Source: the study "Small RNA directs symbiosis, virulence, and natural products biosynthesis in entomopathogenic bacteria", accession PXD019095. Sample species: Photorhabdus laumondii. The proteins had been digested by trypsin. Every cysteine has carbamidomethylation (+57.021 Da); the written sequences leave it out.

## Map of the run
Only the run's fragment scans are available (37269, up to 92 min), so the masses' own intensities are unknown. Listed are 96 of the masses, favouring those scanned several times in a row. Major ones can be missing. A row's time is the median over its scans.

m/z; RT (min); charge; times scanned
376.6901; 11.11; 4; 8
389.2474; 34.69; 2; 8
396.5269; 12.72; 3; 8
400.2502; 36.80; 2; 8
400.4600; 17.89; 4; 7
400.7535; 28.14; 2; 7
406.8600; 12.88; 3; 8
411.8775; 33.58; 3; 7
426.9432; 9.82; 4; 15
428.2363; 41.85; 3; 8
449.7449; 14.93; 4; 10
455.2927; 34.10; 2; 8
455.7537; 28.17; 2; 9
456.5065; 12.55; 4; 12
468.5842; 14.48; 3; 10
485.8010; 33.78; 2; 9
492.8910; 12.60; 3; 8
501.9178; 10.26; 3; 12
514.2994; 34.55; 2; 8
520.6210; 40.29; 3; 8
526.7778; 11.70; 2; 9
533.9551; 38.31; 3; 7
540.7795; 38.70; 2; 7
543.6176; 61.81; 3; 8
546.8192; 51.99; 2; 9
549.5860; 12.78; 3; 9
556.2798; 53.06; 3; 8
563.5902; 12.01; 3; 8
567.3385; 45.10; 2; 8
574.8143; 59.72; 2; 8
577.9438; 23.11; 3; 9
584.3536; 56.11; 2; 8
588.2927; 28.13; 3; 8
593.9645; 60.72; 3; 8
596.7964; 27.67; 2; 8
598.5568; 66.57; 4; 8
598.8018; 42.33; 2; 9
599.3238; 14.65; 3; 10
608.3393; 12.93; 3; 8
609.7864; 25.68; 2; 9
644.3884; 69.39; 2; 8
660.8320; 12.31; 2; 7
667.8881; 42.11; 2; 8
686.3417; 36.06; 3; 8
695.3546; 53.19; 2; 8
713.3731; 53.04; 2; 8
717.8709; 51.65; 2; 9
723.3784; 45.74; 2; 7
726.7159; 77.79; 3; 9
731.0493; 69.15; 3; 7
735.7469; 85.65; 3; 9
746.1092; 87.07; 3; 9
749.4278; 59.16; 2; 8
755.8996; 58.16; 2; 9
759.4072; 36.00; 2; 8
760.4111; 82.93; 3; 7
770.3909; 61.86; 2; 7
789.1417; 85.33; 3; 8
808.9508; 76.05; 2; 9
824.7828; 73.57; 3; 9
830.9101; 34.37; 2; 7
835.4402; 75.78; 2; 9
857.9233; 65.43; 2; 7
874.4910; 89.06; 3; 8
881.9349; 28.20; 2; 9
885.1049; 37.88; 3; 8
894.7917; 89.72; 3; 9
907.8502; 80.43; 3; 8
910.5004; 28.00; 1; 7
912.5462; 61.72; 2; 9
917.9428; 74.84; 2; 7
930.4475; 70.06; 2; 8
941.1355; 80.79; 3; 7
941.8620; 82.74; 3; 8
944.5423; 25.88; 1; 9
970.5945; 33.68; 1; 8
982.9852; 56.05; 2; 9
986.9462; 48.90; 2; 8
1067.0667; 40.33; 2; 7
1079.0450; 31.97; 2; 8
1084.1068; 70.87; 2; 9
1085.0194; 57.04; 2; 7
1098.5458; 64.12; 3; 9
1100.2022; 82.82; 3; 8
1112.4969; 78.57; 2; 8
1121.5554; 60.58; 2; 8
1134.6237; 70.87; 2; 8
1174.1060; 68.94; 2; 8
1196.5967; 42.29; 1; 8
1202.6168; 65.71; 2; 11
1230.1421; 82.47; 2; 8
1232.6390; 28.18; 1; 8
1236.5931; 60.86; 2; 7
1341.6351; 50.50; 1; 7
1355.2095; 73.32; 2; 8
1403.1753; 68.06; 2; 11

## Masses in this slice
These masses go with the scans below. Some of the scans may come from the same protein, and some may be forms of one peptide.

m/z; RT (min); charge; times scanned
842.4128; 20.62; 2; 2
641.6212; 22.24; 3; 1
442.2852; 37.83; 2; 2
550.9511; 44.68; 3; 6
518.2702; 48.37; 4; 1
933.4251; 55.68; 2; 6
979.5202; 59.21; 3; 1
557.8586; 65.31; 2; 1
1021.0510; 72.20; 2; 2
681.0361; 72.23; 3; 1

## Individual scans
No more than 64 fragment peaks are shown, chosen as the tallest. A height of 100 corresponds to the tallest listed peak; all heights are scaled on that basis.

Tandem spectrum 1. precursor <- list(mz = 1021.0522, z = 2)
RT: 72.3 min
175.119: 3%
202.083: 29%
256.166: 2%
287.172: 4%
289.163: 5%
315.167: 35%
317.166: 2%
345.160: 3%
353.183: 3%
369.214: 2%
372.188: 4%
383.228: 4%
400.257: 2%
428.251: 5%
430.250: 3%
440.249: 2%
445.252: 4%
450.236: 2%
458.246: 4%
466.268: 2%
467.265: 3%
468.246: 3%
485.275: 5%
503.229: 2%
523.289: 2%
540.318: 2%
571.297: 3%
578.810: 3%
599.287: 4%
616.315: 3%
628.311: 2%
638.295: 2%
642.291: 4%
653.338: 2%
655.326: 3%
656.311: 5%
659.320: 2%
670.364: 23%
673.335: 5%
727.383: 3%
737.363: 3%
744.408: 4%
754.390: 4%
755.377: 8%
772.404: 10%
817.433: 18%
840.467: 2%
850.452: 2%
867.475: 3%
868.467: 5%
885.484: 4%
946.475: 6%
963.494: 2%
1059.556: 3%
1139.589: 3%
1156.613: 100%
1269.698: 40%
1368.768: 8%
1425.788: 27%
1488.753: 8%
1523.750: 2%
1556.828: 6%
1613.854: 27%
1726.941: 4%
Fragment annotation: 175.119 y1 +R | 289.163 y2 +N | 445.252 y4 +GV | 670.364 y6 +PQ | 817.433 y7 +F | 946.475 y8 +E | 1059.556 y9 +L | 1156.613 y10 +P | 578.810 y10^2 | 1269.698 y11 +L | 1368.768 y12 +V | 1425.788 y13 +G | 1556.828 y14 +M | 1613.854 y15 +G | 1726.941 y16 +I | 202.083 b2 +SN | 315.167 b3 +L | 428.251 b4 +I | 485.275 b5 +G | 616.315 b6 +M | 673.335 b7 +G | 772.404 b8 +V | 885.484 b9 +L | 653.338 y6-NH3 | 1139.589 y10-NH3 | 467.265 b5-H2O | 468.246 b5-NH3 | 599.287 b6-NH3 | 655.326 b7-H2O | 656.311 b7-NH3 | 754.390 b8-H2O | 755.377 b8-NH3 | 867.475 b9-H2O | 868.467 b9-NH3 | 287.172 a3 | 400.257 a4 | 744.408 a8 | 345.160 GMGV internal
Candidate: SNLIGMGVLPLEFPQGVNR - confident, 99%

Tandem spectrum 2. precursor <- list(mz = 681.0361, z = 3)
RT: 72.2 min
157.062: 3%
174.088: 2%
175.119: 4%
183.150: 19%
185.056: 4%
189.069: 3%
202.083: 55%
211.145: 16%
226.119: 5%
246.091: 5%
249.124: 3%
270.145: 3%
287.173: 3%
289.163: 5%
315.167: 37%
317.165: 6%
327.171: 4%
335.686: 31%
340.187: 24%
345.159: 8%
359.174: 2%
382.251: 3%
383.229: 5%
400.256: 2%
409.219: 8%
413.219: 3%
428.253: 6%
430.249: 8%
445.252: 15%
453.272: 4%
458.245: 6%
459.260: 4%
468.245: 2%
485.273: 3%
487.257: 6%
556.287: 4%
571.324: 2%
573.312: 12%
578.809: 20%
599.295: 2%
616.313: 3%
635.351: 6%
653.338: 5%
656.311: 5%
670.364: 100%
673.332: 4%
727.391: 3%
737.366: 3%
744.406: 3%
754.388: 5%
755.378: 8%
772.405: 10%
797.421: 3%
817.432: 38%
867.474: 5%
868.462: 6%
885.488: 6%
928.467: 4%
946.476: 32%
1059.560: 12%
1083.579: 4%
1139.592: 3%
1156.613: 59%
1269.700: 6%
Same neutral mass as scan 1, at another charge and at about the same time. Shared peaks include that scan's y4, y6, y7, y8, y9, y10, y10^2 and y11.
Fragment annotation: 175.119 y1 +R | 289.163 y2 +N | 445.252 y4 +GV | 573.312 y5 +Q | 670.364 y6 +P | 335.686 y6^2 | 817.432 y7 +F | 409.219 y7^2 | 946.476 y8 +E | 1059.560 y9 +L | 1156.613 y10 +P | 578.809 y10^2 | 1269.700 y11 +L | 635.351 y11^2 | 202.083 b2 +SN | 315.167 b3 +L | 428.253 b4 +I | 485.273 b5 +G | 616.313 b6 +M | 673.332 b7 +G | 772.405 b8 +V | 885.488 b9 +L | 556.287 y5-NH3 | 653.338 y6-NH3 | 327.171 y6-NH3^2 | 928.467 y8-H2O | 1139.592 y10-NH3 | 185.056 b2-NH3 | 468.245 b5-NH3 | 656.311 b7-NH3 | 754.388 b8-H2O | 755.378 b8-NH3 | 867.474 b9-H2O | 868.462 b9-NH3 | 174.088 a2 | 287.173 a3 | 400.256 a4 | 744.406 a8 | 183.150 LP-CO internal | 189.069 GM internal | 211.145 LP internal | 226.119 PQ internal | 246.091 GMG internal | 340.187 PLE internal | 345.159 GMGV internal | 359.174 IGMG internal | 453.272 LPLE internal | 487.257 PLEF internal
Candidate: SNLIGMGVLPLEFPQGVNR - confident, 99%

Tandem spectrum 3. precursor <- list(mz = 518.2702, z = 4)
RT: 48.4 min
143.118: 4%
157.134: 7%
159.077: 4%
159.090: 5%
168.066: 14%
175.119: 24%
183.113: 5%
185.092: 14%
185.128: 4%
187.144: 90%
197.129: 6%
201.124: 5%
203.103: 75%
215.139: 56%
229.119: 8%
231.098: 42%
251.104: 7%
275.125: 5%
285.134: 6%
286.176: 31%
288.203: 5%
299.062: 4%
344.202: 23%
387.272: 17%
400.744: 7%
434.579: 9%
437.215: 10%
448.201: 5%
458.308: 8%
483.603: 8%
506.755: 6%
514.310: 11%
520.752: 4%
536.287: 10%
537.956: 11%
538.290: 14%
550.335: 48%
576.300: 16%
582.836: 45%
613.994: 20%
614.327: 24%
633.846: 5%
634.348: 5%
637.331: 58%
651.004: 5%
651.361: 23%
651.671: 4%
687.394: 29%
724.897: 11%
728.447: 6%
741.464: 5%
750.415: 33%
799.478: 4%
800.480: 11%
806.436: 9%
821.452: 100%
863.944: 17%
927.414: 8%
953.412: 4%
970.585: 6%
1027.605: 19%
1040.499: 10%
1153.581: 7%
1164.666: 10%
Fragment annotation: 175.119 y1 +R | 288.203 y2 +I | 387.272 y3 +V | 550.335 y4 +Y | 687.394 y5 +H | 344.202 y5^2 | 800.480 y6 +L | 400.744 y6^2 | 970.585 y8 +GI | 1027.605 y9 +G | 514.310 y9^2 | 1164.666 y10 +H | 582.836 y10^2 | 651.361 y11^2 +H | 434.579 y11^3 | 724.897 y12^2 +F | 483.603 y12^3 | 806.436 y13^2 +Y | 537.956 y13^3 | 863.944 y14^2 +D | 576.300 y14^3 | 613.994 y15^3 +L | 231.098 b2 +TE | 203.103 a2 | 201.124 LD-CO internal | 229.119 LD internal | 275.125 HH internal | 285.134 FH internal | 448.201 YFH internal | 538.290 y13^3 13C | 614.327 y15^3 13C
Candidate: TELDYFHHGGILHYVIR - confident, 99%
Probable second peptide in the scan: TLAITVFDR (2+), giving 215.139 b2 | 286.176 b3 | 437.215 y3 | 536.287 y4 | 637.331 y5 | 750.415 y6 | 821.452 y7

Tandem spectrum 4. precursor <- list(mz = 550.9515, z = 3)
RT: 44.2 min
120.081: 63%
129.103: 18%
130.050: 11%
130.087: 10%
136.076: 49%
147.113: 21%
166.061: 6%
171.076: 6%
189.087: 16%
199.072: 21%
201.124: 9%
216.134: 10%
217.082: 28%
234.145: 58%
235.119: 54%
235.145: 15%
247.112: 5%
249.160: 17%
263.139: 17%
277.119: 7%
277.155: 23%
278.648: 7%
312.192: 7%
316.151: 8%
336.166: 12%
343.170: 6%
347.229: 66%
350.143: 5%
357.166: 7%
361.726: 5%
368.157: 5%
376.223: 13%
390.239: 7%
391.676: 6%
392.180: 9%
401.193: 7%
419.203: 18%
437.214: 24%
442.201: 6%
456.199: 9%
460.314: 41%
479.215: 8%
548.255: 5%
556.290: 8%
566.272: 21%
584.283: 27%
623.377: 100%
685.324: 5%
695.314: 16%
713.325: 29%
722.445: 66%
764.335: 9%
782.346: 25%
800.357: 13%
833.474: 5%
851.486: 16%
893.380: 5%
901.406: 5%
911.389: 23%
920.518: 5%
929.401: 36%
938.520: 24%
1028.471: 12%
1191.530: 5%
Fragment annotation: no ion series assigned
Candidate: no reliable match

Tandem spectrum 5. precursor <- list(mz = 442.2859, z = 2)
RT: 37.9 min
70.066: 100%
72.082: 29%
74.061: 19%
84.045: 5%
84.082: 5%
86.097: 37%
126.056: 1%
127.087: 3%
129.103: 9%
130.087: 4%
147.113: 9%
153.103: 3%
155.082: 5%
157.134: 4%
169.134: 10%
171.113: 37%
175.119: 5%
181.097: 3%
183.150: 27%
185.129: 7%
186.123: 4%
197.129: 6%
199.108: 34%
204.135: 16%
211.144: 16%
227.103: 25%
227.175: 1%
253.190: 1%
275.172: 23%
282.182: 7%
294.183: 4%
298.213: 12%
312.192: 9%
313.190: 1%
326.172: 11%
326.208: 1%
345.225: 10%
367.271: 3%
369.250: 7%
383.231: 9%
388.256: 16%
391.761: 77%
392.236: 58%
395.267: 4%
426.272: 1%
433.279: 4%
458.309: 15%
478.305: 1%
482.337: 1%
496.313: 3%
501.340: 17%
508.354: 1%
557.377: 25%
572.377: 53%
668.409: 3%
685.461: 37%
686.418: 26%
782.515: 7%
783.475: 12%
Fragment annotation: 147.113 y1 +K | 204.135 y2 +G | 275.172 y3 +A | 388.256 y4 +I | 501.340 y5 +I | 572.377 y6 +A | 685.461 y7 +L | 782.515 y8 +P | 391.761 y8^2 | 199.108 b2 +TP | 312.192 b3 +L | 383.231 b4 +A | 496.313 b5 +I | 129.103 y1-H2O | 130.087 y1-NH3 | 186.123 y2-H2O | 181.097 b2-H2O | 294.183 b3-H2O | 478.305 b5-H2O | 74.061 a1 | 171.113 a2 | 433.279 prec-H2O^2 | 157.134 LA-CO internal | 183.150 PL-CO internal | 185.129 LA internal | 211.144 PL internal | 227.175 II internal | 282.182 PLA internal | 298.213 LAI internal | 369.250 AIIA internal | 395.267 PLAI internal | 508.354 PLAII internal | 70.066 imm. P | 84.082 imm. K-NH3 | 86.097 imm. L/I | 313.190 b3 13C
Candidate: TPLAIIAGK - confident, 99%

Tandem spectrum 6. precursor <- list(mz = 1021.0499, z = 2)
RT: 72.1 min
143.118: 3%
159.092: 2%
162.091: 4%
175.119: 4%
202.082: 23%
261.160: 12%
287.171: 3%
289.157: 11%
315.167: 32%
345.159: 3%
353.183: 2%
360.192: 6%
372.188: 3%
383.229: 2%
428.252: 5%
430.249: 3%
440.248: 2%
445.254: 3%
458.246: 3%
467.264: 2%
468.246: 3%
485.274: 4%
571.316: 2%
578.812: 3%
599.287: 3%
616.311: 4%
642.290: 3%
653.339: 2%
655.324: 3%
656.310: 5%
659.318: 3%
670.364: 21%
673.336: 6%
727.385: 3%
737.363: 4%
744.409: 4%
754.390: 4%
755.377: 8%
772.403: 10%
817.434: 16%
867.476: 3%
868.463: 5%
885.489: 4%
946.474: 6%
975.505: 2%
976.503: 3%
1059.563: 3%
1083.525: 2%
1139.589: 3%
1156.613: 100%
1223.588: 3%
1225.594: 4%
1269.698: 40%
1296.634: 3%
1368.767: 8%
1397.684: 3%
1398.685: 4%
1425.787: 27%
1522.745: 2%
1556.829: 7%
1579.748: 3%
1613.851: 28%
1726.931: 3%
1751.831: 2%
Same neutral mass as scan 2, at another charge and at about the same time. Recurring here: that scan's y4, y6, y7, y8, y9, y10, y10^2 and y11.
Fragment annotation: 175.119 y1 +R | 445.254 y4 +GVN | 670.364 y6 +PQ | 817.434 y7 +F | 946.474 y8 +E | 1059.563 y9 +L | 1156.613 y10 +P | 578.812 y10^2 | 1269.698 y11 +L | 1368.767 y12 +V | 1425.787 y13 +G | 1556.829 y14 +M | 1613.851 y15 +G | 1726.931 y16 +I | 202.082 b2 +SN | 315.167 b3 +L | 428.252 b4 +I | 485.274 b5 +G | 616.311 b6 +M | 673.336 b7 +G | 772.403 b8 +V | 885.489 b9 +L | 653.339 y6-NH3 | 1139.589 y10-NH3 | 467.264 b5-H2O | 468.246 b5-NH3 | 599.287 b6-NH3 | 655.324 b7-H2O | 656.310 b7-NH3 | 754.390 b8-H2O | 755.377 b8-NH3 | 867.476 b9-H2O | 868.463 b9-NH3 | 287.171 a3 | 744.409 a8 | 345.159 GMGV internal
Candidate: SNLIGMGVLPLEFPQGVNR - confident, 99%

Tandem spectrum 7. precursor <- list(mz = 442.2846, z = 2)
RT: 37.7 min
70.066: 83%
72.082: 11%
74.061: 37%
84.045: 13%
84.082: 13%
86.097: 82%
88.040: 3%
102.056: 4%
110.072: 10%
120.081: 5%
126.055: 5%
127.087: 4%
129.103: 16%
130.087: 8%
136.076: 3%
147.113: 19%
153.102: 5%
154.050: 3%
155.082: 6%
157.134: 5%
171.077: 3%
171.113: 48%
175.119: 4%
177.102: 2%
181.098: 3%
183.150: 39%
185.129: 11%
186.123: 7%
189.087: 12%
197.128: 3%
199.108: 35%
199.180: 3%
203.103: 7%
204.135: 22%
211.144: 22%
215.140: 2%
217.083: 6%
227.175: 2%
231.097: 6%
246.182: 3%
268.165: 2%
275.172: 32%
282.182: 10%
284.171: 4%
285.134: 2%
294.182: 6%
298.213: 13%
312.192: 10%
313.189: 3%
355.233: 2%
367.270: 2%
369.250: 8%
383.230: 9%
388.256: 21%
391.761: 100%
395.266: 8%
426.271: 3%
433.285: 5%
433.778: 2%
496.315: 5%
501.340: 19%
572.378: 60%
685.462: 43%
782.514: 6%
Same precursor as scan 5 and at about the same time. The peaks in common include scan 5's y2, y3, y4, y5, y6, y7, y8 and y8^2.
Fragment annotation: 147.113 y1 +K | 204.135 y2 +G | 275.172 y3 +A | 388.256 y4 +I | 501.340 y5 +I | 572.378 y6 +A | 685.462 y7 +L | 782.514 y8 +P | 391.761 y8^2 | 199.108 b2 +TP | 312.192 b3 +L | 383.230 b4 +A | 496.315 b5 +I | 129.103 y1-H2O | 130.087 y1-NH3 | 186.123 y2-H2O | 181.098 b2-H2O | 294.182 b3-H2O | 74.061 a1 | 171.113 a2 | 355.233 a4 | 157.134 LA-CO internal | 183.150 PL-CO internal | 185.129 LA internal | 199.180 II-CO internal | 211.144 PL internal | 227.175 II internal | 282.182 PLA internal | 298.213 LAI internal | 369.250 AIIA internal | 395.266 PLAI internal | 70.066 imm. P | 84.082 imm. K-NH3 | 86.097 imm. L/I
Candidate: TPLAIIAGK - confident, 99%

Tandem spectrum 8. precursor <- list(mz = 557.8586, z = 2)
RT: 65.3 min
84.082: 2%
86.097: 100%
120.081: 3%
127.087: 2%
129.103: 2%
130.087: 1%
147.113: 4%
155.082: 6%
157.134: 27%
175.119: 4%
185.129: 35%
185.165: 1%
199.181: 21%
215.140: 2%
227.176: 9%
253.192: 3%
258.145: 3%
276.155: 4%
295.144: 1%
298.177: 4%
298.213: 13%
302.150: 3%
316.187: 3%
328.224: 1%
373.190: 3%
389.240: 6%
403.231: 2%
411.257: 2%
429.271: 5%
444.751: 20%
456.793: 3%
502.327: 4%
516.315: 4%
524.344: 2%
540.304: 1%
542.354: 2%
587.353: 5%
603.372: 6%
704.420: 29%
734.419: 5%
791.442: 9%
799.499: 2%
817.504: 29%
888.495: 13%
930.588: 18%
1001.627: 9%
Fragment annotation: 147.113 y1 +K | 276.155 y2 +E | 389.240 y3 +L | 502.327 y4 +L | 603.372 y5 +T | 704.420 y6 +T | 817.504 y7 +L | 930.588 y8 +I | 1001.627 y9 +A | 185.129 b2 +LA | 298.213 b3 +I | 129.103 y1-H2O | 130.087 y1-NH3 | 258.145 y2-H2O | 799.499 y7-H2O | 456.793 y8-H2O^2 | 157.134 a2 | 215.140 LT internal | 298.177 LTT-H2O internal | 316.187 LTT internal | 328.224 ILT internal | 429.271 ILTT internal | 84.082 imm. K-NH3 | 86.097 imm. L/I
Candidate: LAILTTLLEK - confident, 99%
Probable second peptide in the scan: LLPGFALLDR (2+), giving 175.119 y1 | 227.176 b2 | 403.231 y3 | 516.315 y4 | 587.353 y5 | 734.419 y6 | 791.442 y7 | 888.495 y8

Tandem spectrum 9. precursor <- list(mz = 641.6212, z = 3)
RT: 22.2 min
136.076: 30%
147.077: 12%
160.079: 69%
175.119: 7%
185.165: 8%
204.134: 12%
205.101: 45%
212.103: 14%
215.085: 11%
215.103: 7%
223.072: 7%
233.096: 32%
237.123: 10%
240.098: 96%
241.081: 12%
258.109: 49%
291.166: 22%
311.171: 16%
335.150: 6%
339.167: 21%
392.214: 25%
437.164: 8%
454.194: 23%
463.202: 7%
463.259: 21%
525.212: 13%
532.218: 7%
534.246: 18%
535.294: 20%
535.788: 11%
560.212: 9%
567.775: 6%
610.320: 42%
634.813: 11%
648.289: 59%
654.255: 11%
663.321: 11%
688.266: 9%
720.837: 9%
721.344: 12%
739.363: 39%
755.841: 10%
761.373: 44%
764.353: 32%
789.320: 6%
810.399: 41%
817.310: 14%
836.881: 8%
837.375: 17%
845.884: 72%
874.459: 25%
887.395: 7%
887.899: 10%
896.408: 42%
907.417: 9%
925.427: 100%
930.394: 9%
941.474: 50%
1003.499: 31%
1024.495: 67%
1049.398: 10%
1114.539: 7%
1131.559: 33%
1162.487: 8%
Fragment annotation: 175.119 y1 +R | 335.150 y2 +C | 534.246 y4 +AQ | 648.289 y5 +N | 761.373 y6 +I | 874.459 y7 +I | 1003.499 y8 +E | 1131.559 y9 +Q | 634.813 y10^2 +H | 663.321 y11^2 +G | 720.837 y12^2 +D | 764.353 y13^2 +S | 845.884 y14^2 +Y | 896.408 y15^2 +T | 233.096 b2 +MT | 1049.398 b9 | 1162.487 b10 +I | 1114.539 y9-NH3 | 755.841 y13-NH3^2 | 836.881 y14-H2O^2 | 837.375 y14-NH3^2 | 887.395 y15-H2O^2 | 887.899 y15-NH3^2 | 215.085 b2-H2O | 205.101 a2 | 240.098 QE-H2O internal | 258.109 QE internal | 136.076 imm. Y | 721.344 y12^2 13C
Candidate: MTYSDGHQEIINAQCR - confident, 99%

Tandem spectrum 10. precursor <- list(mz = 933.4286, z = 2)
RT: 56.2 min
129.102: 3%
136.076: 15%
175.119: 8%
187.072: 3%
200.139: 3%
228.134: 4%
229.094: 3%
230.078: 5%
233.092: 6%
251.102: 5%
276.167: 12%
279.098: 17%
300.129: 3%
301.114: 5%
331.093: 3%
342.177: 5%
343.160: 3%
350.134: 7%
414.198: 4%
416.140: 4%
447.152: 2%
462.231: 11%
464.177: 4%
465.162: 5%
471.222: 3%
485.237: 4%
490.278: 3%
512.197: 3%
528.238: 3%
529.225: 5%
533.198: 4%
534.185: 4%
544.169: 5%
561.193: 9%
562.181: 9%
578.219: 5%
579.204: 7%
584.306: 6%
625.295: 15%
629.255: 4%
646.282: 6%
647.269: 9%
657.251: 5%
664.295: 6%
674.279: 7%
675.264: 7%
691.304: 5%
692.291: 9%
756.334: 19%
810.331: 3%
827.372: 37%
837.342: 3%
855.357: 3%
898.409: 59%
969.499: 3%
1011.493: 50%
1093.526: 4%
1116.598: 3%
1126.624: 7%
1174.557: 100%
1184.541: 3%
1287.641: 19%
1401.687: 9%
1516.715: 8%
Fragment annotation: no ion series assigned
Candidate: none found

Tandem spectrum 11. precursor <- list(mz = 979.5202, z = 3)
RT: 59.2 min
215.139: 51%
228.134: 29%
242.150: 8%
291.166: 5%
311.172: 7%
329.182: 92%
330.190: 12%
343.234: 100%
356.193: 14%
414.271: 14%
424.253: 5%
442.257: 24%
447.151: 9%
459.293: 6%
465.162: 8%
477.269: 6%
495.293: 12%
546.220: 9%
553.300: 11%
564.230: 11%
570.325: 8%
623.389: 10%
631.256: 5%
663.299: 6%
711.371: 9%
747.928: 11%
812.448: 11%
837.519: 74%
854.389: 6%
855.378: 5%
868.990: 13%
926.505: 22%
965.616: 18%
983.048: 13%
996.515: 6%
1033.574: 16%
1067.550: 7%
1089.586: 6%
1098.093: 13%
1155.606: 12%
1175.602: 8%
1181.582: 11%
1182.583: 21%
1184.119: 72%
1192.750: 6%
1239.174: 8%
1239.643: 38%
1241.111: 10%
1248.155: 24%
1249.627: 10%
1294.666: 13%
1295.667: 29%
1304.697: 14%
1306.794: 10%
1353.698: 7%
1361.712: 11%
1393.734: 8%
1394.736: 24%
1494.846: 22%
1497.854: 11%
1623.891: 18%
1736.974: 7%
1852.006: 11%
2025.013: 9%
Fragment annotation: 343.234 y3 +PVK | 837.519 y8 | 965.616 y9 +K | 1192.750 y11 +NL | 1306.794 y12 +N | 1494.846 y14 +GM | 747.928 y14^2 | 1623.891 y15 +E | 812.448 y15^2 | 1736.974 y16 +I | 868.990 y16^2 | 1852.006 y17 +D | 926.505 y17^2 | 983.048 y18^2 +I | 1033.574 y19^2 +T | 1098.093 y20^2 +E | 1155.606 y21^2 +D | 1184.119 y22^2 +G | 1304.697 y24^2 +LQ | 1361.712 y25^2 +N | 215.139 b2 +TL | 329.182 b3 +N | 570.325 b5 +LQ | 1089.586 y20-NH3^2 | 1175.602 y22-NH3^2 | 311.172 b3-H2O | 424.253 b4-H2O | 553.300 b5-NH3 | 854.389 b8-NH3 | 228.134 LN internal | 242.150 LQ internal | 356.193 NLQ internal | 495.293 PGQIV internal | 330.190 b3 13C | 855.378 b8-NH3 13C
Candidate: TLNLQGDETIDIEGMNNLKPGQIVPVK - confident, 99%
Probable second peptide in the scan: EGYDVVIDANAVAYSVSGK (2+), giving 291.166 y3 | 465.162 b4 | 477.269 y5 | 564.230 b5 | 663.299 b6 | 711.371 y7 | 1181.582 y12 | 1294.666 y13 | 1393.734 y14

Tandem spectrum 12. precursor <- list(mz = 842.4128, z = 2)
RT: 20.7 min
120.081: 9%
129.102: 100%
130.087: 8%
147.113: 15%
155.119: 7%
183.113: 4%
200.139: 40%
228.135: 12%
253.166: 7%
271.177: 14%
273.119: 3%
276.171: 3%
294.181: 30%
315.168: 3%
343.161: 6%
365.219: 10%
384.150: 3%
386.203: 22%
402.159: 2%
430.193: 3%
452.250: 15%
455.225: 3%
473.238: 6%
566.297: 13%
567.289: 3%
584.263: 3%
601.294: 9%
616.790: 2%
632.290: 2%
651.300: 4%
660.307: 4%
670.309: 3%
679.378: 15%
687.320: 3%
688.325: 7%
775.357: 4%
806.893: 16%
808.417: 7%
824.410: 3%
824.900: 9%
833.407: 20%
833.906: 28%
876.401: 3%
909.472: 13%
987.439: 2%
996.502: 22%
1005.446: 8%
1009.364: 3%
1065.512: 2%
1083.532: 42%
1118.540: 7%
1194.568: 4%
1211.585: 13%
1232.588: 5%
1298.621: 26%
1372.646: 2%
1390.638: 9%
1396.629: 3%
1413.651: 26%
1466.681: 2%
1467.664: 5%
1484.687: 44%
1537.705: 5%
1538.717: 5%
Fragment annotation: no ion series assigned
Candidate: unidentified

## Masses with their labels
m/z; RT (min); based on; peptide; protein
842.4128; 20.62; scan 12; no label; -
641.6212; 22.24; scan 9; MTYSDGHQEIINAQCR; acnA
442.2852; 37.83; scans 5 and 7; TPLAIIAGK; acnA
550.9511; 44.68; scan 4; no label; -
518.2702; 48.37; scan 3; TELDYFHHGGILHYVIR; acnA
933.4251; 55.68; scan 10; no label; -
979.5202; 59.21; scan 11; TLNLQGDETIDIEGMNNLKPGQIVPVK; acnA
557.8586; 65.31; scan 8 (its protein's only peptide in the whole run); LAILTTLLEK; Nucleotidyl transferase AbiEii/AbiGii toxin family protein (A0A6L9JQ72) (rests on one peptide)
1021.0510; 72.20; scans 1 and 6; SNLIGMGVLPLEFPQGVNR; acnA
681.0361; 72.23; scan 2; SNLIGMGVLPLEFPQGVNR; acnA

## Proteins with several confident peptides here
- Scans 1, 2, 3, 5, 6, 7, 9 and 11: 5 peptides of Aconitate hydratase (acnA, Q7N4B7). These scans cover residues 762-770, 804-822, 824-866 and 871-887 of its 891 residues.